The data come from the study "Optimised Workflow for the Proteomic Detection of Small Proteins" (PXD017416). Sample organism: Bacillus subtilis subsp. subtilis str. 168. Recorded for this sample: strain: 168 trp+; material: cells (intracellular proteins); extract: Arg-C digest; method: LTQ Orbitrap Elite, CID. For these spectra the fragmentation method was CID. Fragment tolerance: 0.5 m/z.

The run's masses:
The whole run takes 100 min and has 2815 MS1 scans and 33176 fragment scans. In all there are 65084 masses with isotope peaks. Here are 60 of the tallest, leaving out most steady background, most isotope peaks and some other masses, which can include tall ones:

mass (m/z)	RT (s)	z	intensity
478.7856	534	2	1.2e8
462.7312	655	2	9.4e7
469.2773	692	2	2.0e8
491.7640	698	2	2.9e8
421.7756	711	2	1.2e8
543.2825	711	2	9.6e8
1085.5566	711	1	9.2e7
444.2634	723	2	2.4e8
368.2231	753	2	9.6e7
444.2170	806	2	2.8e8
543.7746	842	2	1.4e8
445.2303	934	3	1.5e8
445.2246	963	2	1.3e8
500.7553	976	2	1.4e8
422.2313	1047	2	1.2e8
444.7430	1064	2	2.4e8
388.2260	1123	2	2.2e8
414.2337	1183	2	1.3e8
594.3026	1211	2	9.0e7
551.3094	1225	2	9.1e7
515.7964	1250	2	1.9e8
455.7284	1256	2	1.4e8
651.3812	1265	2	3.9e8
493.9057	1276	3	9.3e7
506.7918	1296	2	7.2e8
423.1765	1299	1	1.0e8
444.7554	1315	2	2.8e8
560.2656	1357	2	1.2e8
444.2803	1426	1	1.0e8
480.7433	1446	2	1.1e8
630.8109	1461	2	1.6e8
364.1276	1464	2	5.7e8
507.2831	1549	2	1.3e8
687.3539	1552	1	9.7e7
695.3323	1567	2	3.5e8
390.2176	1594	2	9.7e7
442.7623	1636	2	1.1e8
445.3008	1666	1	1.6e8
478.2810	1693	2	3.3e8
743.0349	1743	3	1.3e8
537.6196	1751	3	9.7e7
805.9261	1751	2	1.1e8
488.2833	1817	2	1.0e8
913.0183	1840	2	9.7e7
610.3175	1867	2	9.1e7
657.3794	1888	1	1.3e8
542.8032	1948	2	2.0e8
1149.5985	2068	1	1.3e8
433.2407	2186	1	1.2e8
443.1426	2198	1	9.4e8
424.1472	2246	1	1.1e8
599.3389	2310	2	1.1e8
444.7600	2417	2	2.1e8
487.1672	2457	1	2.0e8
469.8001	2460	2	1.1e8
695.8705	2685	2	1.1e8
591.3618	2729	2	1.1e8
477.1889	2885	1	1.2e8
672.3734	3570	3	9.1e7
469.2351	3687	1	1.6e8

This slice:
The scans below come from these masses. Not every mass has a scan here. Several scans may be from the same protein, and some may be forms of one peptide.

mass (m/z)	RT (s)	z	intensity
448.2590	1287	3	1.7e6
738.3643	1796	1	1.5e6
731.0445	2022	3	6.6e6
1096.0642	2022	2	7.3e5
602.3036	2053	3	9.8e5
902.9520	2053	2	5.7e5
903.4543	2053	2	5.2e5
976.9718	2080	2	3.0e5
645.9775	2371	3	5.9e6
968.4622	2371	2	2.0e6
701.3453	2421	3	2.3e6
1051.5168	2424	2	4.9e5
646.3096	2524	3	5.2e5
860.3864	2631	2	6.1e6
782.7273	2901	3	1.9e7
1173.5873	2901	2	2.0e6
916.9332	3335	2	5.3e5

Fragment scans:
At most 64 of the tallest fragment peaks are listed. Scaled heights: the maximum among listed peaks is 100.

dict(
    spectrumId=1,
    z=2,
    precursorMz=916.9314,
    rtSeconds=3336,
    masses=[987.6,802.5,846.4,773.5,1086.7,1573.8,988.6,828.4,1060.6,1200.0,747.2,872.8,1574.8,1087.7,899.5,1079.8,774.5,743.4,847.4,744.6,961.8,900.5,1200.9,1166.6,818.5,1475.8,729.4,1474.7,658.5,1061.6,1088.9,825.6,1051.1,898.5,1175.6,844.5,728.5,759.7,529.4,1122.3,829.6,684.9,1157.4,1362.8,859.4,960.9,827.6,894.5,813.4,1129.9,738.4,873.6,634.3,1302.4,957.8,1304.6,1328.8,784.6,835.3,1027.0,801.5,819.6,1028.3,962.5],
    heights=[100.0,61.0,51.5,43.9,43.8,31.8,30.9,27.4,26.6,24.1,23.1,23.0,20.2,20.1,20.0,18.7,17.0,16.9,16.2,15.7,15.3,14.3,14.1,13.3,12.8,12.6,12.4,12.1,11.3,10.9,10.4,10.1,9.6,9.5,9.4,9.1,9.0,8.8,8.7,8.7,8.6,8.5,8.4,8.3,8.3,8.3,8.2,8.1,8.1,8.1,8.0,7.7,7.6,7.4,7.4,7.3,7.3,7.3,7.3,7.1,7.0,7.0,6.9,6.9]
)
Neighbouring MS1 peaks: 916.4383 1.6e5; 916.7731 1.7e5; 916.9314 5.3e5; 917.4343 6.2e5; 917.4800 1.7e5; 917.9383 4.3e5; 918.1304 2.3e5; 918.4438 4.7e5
Ion assignments: 529.4 is y5, 658.5 is y6, 773.5 is y7, 872.8 is y8, 987.6 is y9, 1086.7 is y10, 1200.0 is y11, 1328.8 is y12, 802.5 is y14++, 634.3 is b6, 747.2 is b7, 846.4 is b8, 1060.6 is b10, 1175.6 is b11, 1304.6 is b12, 1474.7 is b14, 1573.8 is b15, 729.4 is b7-H2O, 828.4 is b8-H2O, 774.5 is y7 13C, 847.4 is b8 13C, 873.6 is y8 13C, 988.6 is y9 13C, 1061.6 is b10 13C, 1087.7 is y10 13C, 1200.9 is y11 13C, 1475.8 is b14 13C, 1574.8 is b15 13C
Candidate: DGGDC(cam)ELVDVDEGIVKL
Probability correct: 99%
Other possibilities: none
Protein: Putative nitrogen fixation protein YutI (yutI, O32119)

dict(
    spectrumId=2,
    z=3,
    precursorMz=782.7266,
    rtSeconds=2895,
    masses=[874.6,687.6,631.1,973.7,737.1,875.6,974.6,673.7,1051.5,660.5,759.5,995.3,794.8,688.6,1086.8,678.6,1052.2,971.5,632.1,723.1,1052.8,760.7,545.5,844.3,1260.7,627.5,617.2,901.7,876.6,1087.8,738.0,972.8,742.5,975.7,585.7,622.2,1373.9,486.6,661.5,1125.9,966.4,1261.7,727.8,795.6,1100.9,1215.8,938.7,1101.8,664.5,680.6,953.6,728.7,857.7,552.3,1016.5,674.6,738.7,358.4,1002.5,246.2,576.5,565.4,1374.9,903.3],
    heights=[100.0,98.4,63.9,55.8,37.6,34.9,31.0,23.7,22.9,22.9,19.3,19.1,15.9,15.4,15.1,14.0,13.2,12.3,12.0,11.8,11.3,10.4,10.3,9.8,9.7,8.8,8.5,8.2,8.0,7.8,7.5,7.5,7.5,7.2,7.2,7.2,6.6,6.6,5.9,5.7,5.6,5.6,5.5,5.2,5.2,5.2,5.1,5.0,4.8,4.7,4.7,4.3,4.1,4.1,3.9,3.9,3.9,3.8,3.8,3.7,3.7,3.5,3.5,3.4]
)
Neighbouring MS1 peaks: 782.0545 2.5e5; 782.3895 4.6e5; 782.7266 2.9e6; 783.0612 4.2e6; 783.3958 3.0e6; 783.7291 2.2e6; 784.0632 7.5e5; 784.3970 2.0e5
Ion assignments: 246.2 is y2, 545.5 is y5, 660.5 is y6, 759.5 is y7, 874.6 is y8, 973.7 is y9, 1086.8 is y10, 1215.8 is y11, 938.7 is y17++, 995.3 is y18++, 358.4 is b3, 627.5 is b5, 971.5 is b9, 486.6 is b9++, 1260.7 is b11, 631.1 is b11++, 687.6 is b12++, 737.1 is b13++, 794.8 is b14++, 844.3 is b15++, 901.7 is b16++, 1100.9 is b20++, 953.6 is b9-H2O, 678.6 is b12-H2O++, 661.5 is y6 13C, 760.7 is y7 13C, 875.6 is y8 13C, 974.6 is y9 13C, 1087.8 is y10 13C, 1261.7 is b11 13C
Candidate: PFLLRDGGDC(cam)ELVDVDEGIVK
Probability correct: 99%
Other possibilities: none
Protein: Putative nitrogen fixation protein YutI (yutI, O32119)

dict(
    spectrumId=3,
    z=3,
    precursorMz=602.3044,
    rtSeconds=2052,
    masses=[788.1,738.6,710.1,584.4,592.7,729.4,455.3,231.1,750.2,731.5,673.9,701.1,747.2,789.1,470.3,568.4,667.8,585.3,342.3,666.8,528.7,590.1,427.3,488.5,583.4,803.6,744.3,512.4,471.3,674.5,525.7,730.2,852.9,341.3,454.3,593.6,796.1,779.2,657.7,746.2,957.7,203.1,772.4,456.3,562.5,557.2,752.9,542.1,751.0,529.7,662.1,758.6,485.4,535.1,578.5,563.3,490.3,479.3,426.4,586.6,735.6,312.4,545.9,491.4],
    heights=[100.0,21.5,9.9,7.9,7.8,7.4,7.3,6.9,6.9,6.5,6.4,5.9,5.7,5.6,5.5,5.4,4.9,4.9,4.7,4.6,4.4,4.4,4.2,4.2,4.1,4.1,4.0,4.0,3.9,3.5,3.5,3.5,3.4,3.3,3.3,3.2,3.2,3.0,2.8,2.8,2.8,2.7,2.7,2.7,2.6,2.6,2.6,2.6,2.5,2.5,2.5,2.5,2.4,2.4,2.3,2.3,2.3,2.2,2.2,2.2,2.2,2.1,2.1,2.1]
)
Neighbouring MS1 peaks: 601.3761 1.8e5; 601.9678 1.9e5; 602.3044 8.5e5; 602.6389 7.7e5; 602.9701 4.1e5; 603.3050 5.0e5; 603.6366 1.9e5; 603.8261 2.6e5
Ion assignments: 731.5 is y6, 738.6 is y12++, 788.1 is y13++, 231.1 is b2, 203.1 is a2
Candidate: TEVEMKEQVQEVLDK
Probability correct: 99%
Other possibilities: none
Protein: Putative nitrogen fixation protein YutI (yutI, O32119)

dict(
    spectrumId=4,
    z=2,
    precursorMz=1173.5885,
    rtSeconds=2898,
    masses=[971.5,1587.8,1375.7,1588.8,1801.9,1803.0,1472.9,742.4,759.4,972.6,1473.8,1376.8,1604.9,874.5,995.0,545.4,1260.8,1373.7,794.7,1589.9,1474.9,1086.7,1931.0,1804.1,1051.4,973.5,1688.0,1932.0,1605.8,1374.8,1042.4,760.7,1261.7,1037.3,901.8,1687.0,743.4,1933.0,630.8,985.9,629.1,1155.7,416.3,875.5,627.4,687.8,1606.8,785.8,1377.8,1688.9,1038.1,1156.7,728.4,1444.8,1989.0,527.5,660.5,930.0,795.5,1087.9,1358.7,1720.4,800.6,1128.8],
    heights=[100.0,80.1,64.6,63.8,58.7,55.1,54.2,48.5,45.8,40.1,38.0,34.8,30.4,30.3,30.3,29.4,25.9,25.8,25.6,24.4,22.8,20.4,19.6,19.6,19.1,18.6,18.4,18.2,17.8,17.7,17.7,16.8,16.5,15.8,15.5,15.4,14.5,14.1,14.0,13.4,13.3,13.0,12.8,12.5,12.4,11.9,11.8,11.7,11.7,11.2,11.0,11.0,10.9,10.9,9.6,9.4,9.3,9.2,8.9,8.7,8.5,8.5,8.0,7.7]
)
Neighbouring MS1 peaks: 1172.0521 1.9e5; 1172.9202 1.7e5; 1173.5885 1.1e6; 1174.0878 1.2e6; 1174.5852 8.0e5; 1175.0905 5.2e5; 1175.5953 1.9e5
The same neutral mass as scan 2, at another charge and at about the same time. The peaks in common include that scan's b11, b11++, y5, y6, y7, y8, y10 and y18++.
Ion assignments: 416.3 is y4, 545.4 is y5, 660.5 is y6, 759.4 is y7, 874.5 is y8, 1086.7 is y10, 1375.7 is y12, 1604.9 is y15, 1989.0 is y18, 995.0 is y18++, 627.4 is b5, 742.4 is b6, 971.5 is b9, 1260.8 is b11, 630.8 is b11++, 1373.7 is b12, 1472.9 is b13, 1587.8 is b14, 1687.0 is b15, 1801.9 is b16, 1931.0 is b17, 527.5 is y5-H2O, 1358.7 is y12-NH3, 1444.8 is a13, 743.4 is b6 13C, 875.5 is y8 13C, 972.6 is b9 13C, 1087.9 is y10 13C, 1261.7 is b11 13C, 1374.8 is b12 13C, 1376.8 is y12 13C, 1473.8 is b13 13C, 1588.8 is b14 13C, 1605.8 is y15 13C, 1688.0 is b15 13C, 1803.0 is b16 13C, 1932.0 is b17 13C
Candidate: PFLLRDGGDC(cam)ELVDVDEGIVK
Probability correct: 99%
Other possibilities: none
Protein: Putative nitrogen fixation protein YutI (yutI, O32119)

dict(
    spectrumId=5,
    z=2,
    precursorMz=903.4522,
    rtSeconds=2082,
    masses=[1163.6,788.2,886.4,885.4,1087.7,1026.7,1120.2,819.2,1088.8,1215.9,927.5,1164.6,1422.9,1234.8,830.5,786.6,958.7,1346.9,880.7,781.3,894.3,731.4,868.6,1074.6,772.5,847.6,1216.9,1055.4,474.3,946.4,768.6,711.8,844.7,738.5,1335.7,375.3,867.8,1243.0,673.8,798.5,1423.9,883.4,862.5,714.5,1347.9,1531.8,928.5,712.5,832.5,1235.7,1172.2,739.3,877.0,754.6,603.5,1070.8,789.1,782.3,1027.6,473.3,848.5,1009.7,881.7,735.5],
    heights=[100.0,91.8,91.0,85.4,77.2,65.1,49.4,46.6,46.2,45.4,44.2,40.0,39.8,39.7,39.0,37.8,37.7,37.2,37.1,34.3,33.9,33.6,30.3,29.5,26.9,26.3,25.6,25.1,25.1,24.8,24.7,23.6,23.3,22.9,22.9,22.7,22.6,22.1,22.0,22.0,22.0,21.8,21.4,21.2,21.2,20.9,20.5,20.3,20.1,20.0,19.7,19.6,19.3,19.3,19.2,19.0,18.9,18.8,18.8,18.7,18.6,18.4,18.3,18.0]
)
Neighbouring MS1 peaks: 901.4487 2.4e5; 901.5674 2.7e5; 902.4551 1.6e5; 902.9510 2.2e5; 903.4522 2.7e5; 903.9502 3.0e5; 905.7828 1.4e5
Ion assignments: 375.3 is y3, 474.3 is y4, 603.5 is y5, 731.4 is y6, 830.5 is y7, 958.7 is y8, 1087.7 is y9, 1215.9 is y10, 1346.9 is y11, 738.5 is y12++, 788.2 is y13++, 847.6 is b7, 1074.6 is b9, 772.5 is b13++, 714.5 is y6-NH3, 894.3 is parent-H2O++, 1088.8 is y9 13C, 1216.9 is y10 13C, 1347.9 is y11 13C
Candidate: TEVEMKEQVQEVLDK at M+1
Probability correct: 99%
Other possibilities: none
Protein: Putative nitrogen fixation protein YutI (yutI, O32119)

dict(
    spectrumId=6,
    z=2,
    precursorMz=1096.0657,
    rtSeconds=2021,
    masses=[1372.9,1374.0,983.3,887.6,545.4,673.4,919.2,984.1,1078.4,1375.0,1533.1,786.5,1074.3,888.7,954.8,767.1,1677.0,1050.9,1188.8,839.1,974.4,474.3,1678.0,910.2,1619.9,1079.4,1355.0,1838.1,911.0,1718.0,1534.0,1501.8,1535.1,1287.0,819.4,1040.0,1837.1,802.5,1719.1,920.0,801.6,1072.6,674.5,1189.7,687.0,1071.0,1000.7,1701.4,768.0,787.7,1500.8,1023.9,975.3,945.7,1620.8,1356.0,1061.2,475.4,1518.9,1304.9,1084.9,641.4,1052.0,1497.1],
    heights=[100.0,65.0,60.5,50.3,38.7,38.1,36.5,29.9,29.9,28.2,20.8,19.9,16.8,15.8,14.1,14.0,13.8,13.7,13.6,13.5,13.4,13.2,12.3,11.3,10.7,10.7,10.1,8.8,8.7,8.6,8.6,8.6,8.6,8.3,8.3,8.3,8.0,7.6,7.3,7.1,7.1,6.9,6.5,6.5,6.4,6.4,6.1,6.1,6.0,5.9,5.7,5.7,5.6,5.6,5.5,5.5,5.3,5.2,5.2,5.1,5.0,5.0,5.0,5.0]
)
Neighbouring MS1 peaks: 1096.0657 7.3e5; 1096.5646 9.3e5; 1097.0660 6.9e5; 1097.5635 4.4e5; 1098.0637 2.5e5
Ion assignments: 474.3 is y4, 545.4 is y5, 673.4 is y6, 786.5 is y7, 887.6 is y8, 1000.7 is y9, 1188.8 is y11, 1372.9 is y13, 687.0 is y13++, 1533.1 is y14, 767.1 is y14++, 1619.9 is y15, 1677.0 is y16, 839.1 is y16++, 1837.1 is y17, 919.2 is y17++, 954.8 is y18++, 983.3 is y19++, 819.4 is b8, 1518.9 is b15, 1718.0 is b17, 910.2 is y17-H2O++, 945.7 is y18-H2O++, 641.4 is b7-H2O, 1072.6 is b11-H2O, 1500.8 is b15-H2O, 475.4 is y4 13C, 674.5 is y6 13C, 888.7 is y8 13C, 1189.7 is y11 13C, 1374.0 is y13 13C, 1534.0 is y14 13C, 1620.8 is y15 13C, 1678.0 is y16 13C, 1719.1 is b17 13C, 1838.1 is y17 13C
Candidate: LLGAC(cam)GSC(cam)PSSTITLKAGIER
Probability correct: 99%
Other possibilities: none
Protein: Putative nitrogen fixation protein YutI (yutI, O32119)

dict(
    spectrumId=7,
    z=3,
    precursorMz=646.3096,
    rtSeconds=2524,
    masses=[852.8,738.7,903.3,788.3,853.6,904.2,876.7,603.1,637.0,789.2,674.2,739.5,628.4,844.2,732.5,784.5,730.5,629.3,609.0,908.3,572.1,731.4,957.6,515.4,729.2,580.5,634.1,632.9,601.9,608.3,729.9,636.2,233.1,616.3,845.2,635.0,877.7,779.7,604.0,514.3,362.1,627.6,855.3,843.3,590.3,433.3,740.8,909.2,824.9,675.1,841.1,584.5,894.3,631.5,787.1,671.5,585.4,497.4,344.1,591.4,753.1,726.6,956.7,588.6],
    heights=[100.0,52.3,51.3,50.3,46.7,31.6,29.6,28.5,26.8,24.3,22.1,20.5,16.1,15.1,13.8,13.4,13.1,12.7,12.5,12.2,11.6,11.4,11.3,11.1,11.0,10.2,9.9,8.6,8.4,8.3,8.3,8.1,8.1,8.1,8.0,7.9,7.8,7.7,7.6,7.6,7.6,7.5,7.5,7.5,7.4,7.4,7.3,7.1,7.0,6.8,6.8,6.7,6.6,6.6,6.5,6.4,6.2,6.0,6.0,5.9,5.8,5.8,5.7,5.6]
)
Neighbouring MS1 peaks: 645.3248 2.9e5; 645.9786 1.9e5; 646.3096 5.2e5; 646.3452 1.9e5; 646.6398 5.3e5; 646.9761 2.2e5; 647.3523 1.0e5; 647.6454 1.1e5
Ion assignments: 609.0 is y10++, 674.2 is y11++, 738.7 is y12++, 788.3 is y13++, 852.8 is y14++, 903.3 is y15++, 233.1 is b2, 362.1 is b3, 590.3 is b5, 732.5 is b12++, 344.1 is b3-H2O
Candidate: MTEVEMKEQ(deam)VQEVLDK
Probability correct: 70%
Other possibilities: MTEVEMKEQVQ(deam)EVLDK, probability 20%
These differ only in where the modification sits.
Protein: Putative nitrogen fixation protein YutI (yutI, O32119)

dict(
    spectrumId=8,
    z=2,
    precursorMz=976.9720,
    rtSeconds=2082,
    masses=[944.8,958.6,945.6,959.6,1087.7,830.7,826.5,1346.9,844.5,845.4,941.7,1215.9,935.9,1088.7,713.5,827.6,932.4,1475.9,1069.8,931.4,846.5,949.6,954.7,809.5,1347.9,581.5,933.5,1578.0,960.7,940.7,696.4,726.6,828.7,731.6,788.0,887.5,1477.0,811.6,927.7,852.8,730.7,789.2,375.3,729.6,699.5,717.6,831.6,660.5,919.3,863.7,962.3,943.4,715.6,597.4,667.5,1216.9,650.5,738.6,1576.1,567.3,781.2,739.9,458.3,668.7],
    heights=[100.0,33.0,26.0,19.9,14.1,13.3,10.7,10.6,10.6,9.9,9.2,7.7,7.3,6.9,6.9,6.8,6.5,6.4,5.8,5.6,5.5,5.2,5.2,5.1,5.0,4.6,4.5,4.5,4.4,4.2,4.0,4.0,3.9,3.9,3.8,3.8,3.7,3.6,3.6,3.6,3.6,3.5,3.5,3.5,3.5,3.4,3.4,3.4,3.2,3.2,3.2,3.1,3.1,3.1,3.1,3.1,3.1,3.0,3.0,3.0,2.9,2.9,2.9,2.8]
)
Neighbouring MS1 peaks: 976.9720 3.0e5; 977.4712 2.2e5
Ion assignments: 375.3 is y3, 731.6 is y6, 830.7 is y7, 958.6 is y8, 1087.7 is y9, 1215.9 is y10, 1346.9 is y11, 1475.9 is y12, 738.6 is y12++, 713.5 is y6-H2O, 940.7 is y8-H2O, 941.7 is y8-NH3, 831.6 is y7 13C, 959.6 is y8 13C, 1088.7 is y9 13C, 1216.9 is y10 13C, 1347.9 is y11 13C, 1477.0 is y12 13C
Candidate: M(ox)TEVEMKEQVQEVLDK at M+1
Probability correct: 99%
Other possibilities: none
Protein: Putative nitrogen fixation protein YutI (yutI, O32119)

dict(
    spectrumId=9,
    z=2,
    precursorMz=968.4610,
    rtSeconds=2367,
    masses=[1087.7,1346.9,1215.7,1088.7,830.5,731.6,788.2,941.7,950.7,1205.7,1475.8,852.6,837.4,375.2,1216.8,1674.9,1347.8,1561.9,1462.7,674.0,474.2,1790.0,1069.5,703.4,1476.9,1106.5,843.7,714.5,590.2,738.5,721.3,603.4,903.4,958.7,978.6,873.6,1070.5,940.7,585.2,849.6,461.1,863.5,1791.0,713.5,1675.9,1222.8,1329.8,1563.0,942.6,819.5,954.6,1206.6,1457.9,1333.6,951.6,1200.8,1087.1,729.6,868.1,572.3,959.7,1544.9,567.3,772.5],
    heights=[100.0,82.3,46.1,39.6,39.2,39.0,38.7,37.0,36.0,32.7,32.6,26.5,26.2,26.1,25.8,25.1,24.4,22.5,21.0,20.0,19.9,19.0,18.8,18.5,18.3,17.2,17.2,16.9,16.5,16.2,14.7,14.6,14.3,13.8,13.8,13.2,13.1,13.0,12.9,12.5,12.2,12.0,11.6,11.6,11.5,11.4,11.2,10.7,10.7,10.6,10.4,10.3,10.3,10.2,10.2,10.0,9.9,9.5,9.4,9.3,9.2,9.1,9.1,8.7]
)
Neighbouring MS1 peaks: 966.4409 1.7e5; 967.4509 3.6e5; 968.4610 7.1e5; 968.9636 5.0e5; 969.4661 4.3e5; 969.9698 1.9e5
Compared with scan 3, this peptide measures about 131.02 Da heavier. The peaks in common include scan 3's y6, y12++ and y13++.
Ion assignments: 375.2 is y3, 474.2 is y4, 603.4 is y5, 731.6 is y6, 830.5 is y7, 958.7 is y8, 1087.7 is y9, 1215.7 is y10, 1346.9 is y11, 674.0 is y11++, 1475.8 is y12, 738.5 is y12++, 788.2 is y13++, 852.6 is y14++, 461.1 is b4, 590.2 is b5, 721.3 is b6, 849.6 is b7, 978.6 is b8, 1106.5 is b9, 1205.7 is b10, 1333.6 is b11, 1462.7 is b12, 1561.9 is b13, 1674.9 is b14, 1790.0 is b15, 713.5 is y6-H2O, 714.5 is y6-NH3, 1069.5 is y9-H2O, 1329.8 is y11-NH3, 1457.9 is y12-H2O, 572.3 is b5-H2O, 703.4 is b6-H2O, 1070.5 is y9-H2O 13C, 1088.7 is y9 13C, 1206.6 is b10 13C, 1216.8 is y10 13C, 1347.8 is y11 13C, 1476.9 is y12 13C, 1563.0 is b13 13C, 1675.9 is b14 13C, 1791.0 is b15 13C
Candidate: MTEVEMKEQVQEVLDK
Probability correct: 90%
Other possibilities: none
Protein: Putative nitrogen fixation protein YutI (yutI, O32119)

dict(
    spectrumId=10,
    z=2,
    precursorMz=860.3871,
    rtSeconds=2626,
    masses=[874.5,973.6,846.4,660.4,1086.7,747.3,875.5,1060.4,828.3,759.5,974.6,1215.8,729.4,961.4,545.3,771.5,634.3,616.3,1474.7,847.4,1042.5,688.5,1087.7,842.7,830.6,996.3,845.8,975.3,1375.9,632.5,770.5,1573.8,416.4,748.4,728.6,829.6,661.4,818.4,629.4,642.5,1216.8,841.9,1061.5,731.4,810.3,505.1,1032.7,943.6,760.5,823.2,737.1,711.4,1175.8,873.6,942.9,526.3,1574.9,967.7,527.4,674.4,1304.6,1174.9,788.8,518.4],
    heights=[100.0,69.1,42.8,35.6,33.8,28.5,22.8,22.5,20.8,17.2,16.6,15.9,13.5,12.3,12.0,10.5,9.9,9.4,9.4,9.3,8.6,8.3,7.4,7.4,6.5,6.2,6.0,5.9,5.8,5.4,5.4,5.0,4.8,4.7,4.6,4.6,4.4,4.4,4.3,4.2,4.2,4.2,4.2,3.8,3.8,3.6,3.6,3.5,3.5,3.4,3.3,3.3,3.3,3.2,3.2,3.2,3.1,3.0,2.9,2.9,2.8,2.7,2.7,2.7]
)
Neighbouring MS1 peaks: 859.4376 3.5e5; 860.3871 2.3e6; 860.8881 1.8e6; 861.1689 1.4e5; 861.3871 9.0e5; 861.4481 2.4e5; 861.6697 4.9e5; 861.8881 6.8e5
Compared with scan 1, the neutral mass is about 113.09 Da lighter. Recurring here: that scan's b6, b7, b8, b10, b12, b14 and b15. Moved by the same mass: scan 1's y5 to 416.4 (y4 here), y6 to 545.3 (y5 here), y7 to 660.4 (y6 here), y8 to 759.5 (y7 here), y9 to 874.5 (y8 here).
Ion assignments: 416.4 is y4, 545.3 is y5, 660.4 is y6, 759.5 is y7, 874.5 is y8, 973.6 is y9, 1086.7 is y10, 1215.8 is y11, 688.5 is y12++, 505.1 is b5, 634.3 is b6, 747.3 is b7, 846.4 is b8, 961.4 is b9, 1060.4 is b10, 1304.6 is b12, 1474.7 is b14, 1573.8 is b15, 642.5 is y6-H2O, 616.3 is b6-H2O, 729.4 is b7-H2O, 828.3 is b8-H2O, 1042.5 is b10-H2O, 818.4 is a8, 661.4 is y6 13C, 748.4 is b7 13C, 760.5 is y7 13C, 847.4 is b8 13C, 875.5 is y8 13C, 974.6 is y9 13C, 1061.5 is b10 13C, 1087.7 is y10 13C, 1216.8 is y11 13C, 1574.9 is b15 13C
Candidate: DGGDC(cam)ELVDVDEGIVK
Probability correct: 99%
Other possibilities: none
Protein: Putative nitrogen fixation protein YutI (yutI, O32119)

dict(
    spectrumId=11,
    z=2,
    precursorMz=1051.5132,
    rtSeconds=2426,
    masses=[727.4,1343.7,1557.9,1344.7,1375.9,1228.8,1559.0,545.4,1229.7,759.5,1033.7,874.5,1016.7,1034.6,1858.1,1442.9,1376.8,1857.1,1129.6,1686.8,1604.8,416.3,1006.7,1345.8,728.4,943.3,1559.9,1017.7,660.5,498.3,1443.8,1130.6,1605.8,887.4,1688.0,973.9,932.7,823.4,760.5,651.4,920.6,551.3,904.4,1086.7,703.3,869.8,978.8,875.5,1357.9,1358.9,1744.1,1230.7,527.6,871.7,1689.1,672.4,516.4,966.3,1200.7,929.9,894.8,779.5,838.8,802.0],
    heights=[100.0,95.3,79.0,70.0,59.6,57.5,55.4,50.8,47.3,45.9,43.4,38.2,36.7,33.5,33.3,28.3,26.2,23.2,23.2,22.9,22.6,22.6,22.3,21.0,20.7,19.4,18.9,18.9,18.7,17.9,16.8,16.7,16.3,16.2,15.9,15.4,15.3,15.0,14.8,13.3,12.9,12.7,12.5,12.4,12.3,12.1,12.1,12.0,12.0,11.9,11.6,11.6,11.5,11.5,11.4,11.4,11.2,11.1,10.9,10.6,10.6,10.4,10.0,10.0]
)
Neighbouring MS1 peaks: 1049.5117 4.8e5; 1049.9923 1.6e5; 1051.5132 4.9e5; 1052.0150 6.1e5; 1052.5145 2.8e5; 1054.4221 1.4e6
Relative to scan 2, this peptide measures about 244.15 Da lighter. The peaks in common include that scan's y5, y6, y7, y8 and y10. Moved by the same mass, divided by the ion's charge: that scan's b9 to 727.4 (b7 here), b11 to 1016.7 (b9 here), b14++ to 672.4 (b12++ here), b16++ to 779.5 (b14++ here).
Ion assignments: 416.3 is y4, 545.4 is y5, 660.5 is y6, 759.5 is y7, 874.5 is y8, 1086.7 is y10, 1375.9 is y12, 1604.8 is y15, 498.3 is b4, 727.4 is b7, 887.4 is b8, 1016.7 is b9, 1129.6 is b10, 1228.8 is b11, 1343.7 is b12, 672.4 is b12++, 1442.9 is b13, 1557.9 is b14, 779.5 is b14++, 1686.8 is b15, 1857.1 is b17, 728.4 is b7 13C, 760.5 is y7 13C, 875.5 is y8 13C, 1017.7 is b9 13C, 1130.6 is b10 13C, 1229.7 is b11 13C, 1344.7 is b12 13C, 1376.8 is y12 13C, 1443.8 is b13 13C, 1559.0 is b14 13C, 1605.8 is y15 13C, 1688.0 is b15 13C
Candidate: LLRDGGDC(cam)ELVDVDEGIVK
Probability correct: 90%
Other possibilities: none
Protein: Putative nitrogen fixation protein YutI (yutI, O32119)

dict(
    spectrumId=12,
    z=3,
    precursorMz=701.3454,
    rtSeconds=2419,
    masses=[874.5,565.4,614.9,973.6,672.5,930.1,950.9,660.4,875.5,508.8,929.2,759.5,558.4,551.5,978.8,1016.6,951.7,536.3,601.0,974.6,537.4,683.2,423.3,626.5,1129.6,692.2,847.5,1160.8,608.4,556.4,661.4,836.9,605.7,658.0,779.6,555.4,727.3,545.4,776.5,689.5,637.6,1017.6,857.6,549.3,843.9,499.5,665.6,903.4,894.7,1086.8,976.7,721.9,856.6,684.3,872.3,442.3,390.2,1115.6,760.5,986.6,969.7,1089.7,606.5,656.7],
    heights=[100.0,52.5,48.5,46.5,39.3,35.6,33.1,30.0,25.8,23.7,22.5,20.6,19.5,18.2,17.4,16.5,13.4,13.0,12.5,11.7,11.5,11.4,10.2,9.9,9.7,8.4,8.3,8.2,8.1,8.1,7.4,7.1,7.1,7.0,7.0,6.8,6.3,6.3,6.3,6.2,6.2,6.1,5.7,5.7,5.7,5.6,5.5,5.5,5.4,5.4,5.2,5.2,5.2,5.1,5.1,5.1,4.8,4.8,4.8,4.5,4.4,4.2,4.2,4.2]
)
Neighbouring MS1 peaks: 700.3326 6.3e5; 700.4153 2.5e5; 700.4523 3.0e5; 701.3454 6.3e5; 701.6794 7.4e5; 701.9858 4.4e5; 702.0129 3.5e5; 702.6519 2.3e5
The same neutral mass as scan 11, at another charge and at about the same time. Shared peaks include scan 11's b10, b12++, b14++, y5, y6, y7, y8 and y10.
Ion assignments: 545.4 is y5, 660.4 is y6, 759.5 is y7, 874.5 is y8, 973.6 is y9, 1086.8 is y10, 608.4 is y11++, 555.4 is b5, 727.3 is b7, 1016.6 is b9, 508.8 is b9++, 1129.6 is b10, 565.4 is b10++, 614.9 is b11++, 672.5 is b12++, 721.9 is b13++, 779.6 is b14++, 843.9 is b15++, 929.2 is b17++, 978.8 is b18++, 856.6 is y8-H2O, 556.4 is b10-H2O++, 661.4 is y6 13C, 760.5 is y7 13C, 875.5 is y8 13C, 974.6 is y9 13C, 1017.6 is b9 13C
Candidate: LLRDGGDC(cam)ELVDVDEGIVK
Probability correct: 99%
Other possibilities: none
Protein: Putative nitrogen fixation protein YutI (yutI, O32119)

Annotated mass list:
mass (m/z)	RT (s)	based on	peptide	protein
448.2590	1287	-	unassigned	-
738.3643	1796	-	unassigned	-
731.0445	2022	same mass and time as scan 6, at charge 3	LLGAC(cam)GSC(cam)PSSTITLKAGIER	yutI
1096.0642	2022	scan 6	LLGAC(cam)GSC(cam)PSSTITLKAGIER	yutI
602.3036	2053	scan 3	TEVEMKEQVQEVLDK	yutI
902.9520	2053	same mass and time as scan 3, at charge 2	TEVEMKEQVQEVLDK	yutI
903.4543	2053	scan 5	TEVEMKEQVQEVLDK at M+1	yutI
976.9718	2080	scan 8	M(ox)TEVEMKEQVQEVLDK at M+1	yutI
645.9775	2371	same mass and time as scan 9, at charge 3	MTEVEMKEQVQEVLDK	yutI
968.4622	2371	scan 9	MTEVEMKEQVQEVLDK	yutI
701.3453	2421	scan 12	LLRDGGDC(cam)ELVDVDEGIVK	yutI
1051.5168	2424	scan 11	LLRDGGDC(cam)ELVDVDEGIVK	yutI
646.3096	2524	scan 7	MTEVEMKEQ(deam)VQEVLDK (site uncertain)	yutI
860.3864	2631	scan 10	DGGDC(cam)ELVDVDEGIVK	yutI
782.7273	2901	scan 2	PFLLRDGGDC(cam)ELVDVDEGIVK	yutI
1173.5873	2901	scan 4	PFLLRDGGDC(cam)ELVDVDEGIVK	yutI
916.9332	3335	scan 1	DGGDC(cam)ELVDVDEGIVKL	yutI

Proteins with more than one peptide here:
- Scans 1, 2, 3, 4, 5, 6, 7, 8, 9, 10, 11 and 12: 7 peptides of Putative nitrogen fixation protein YutI (yutI, O32119). These scans cover residues 34-49, 52-73 and 75-95 of its 111 residues.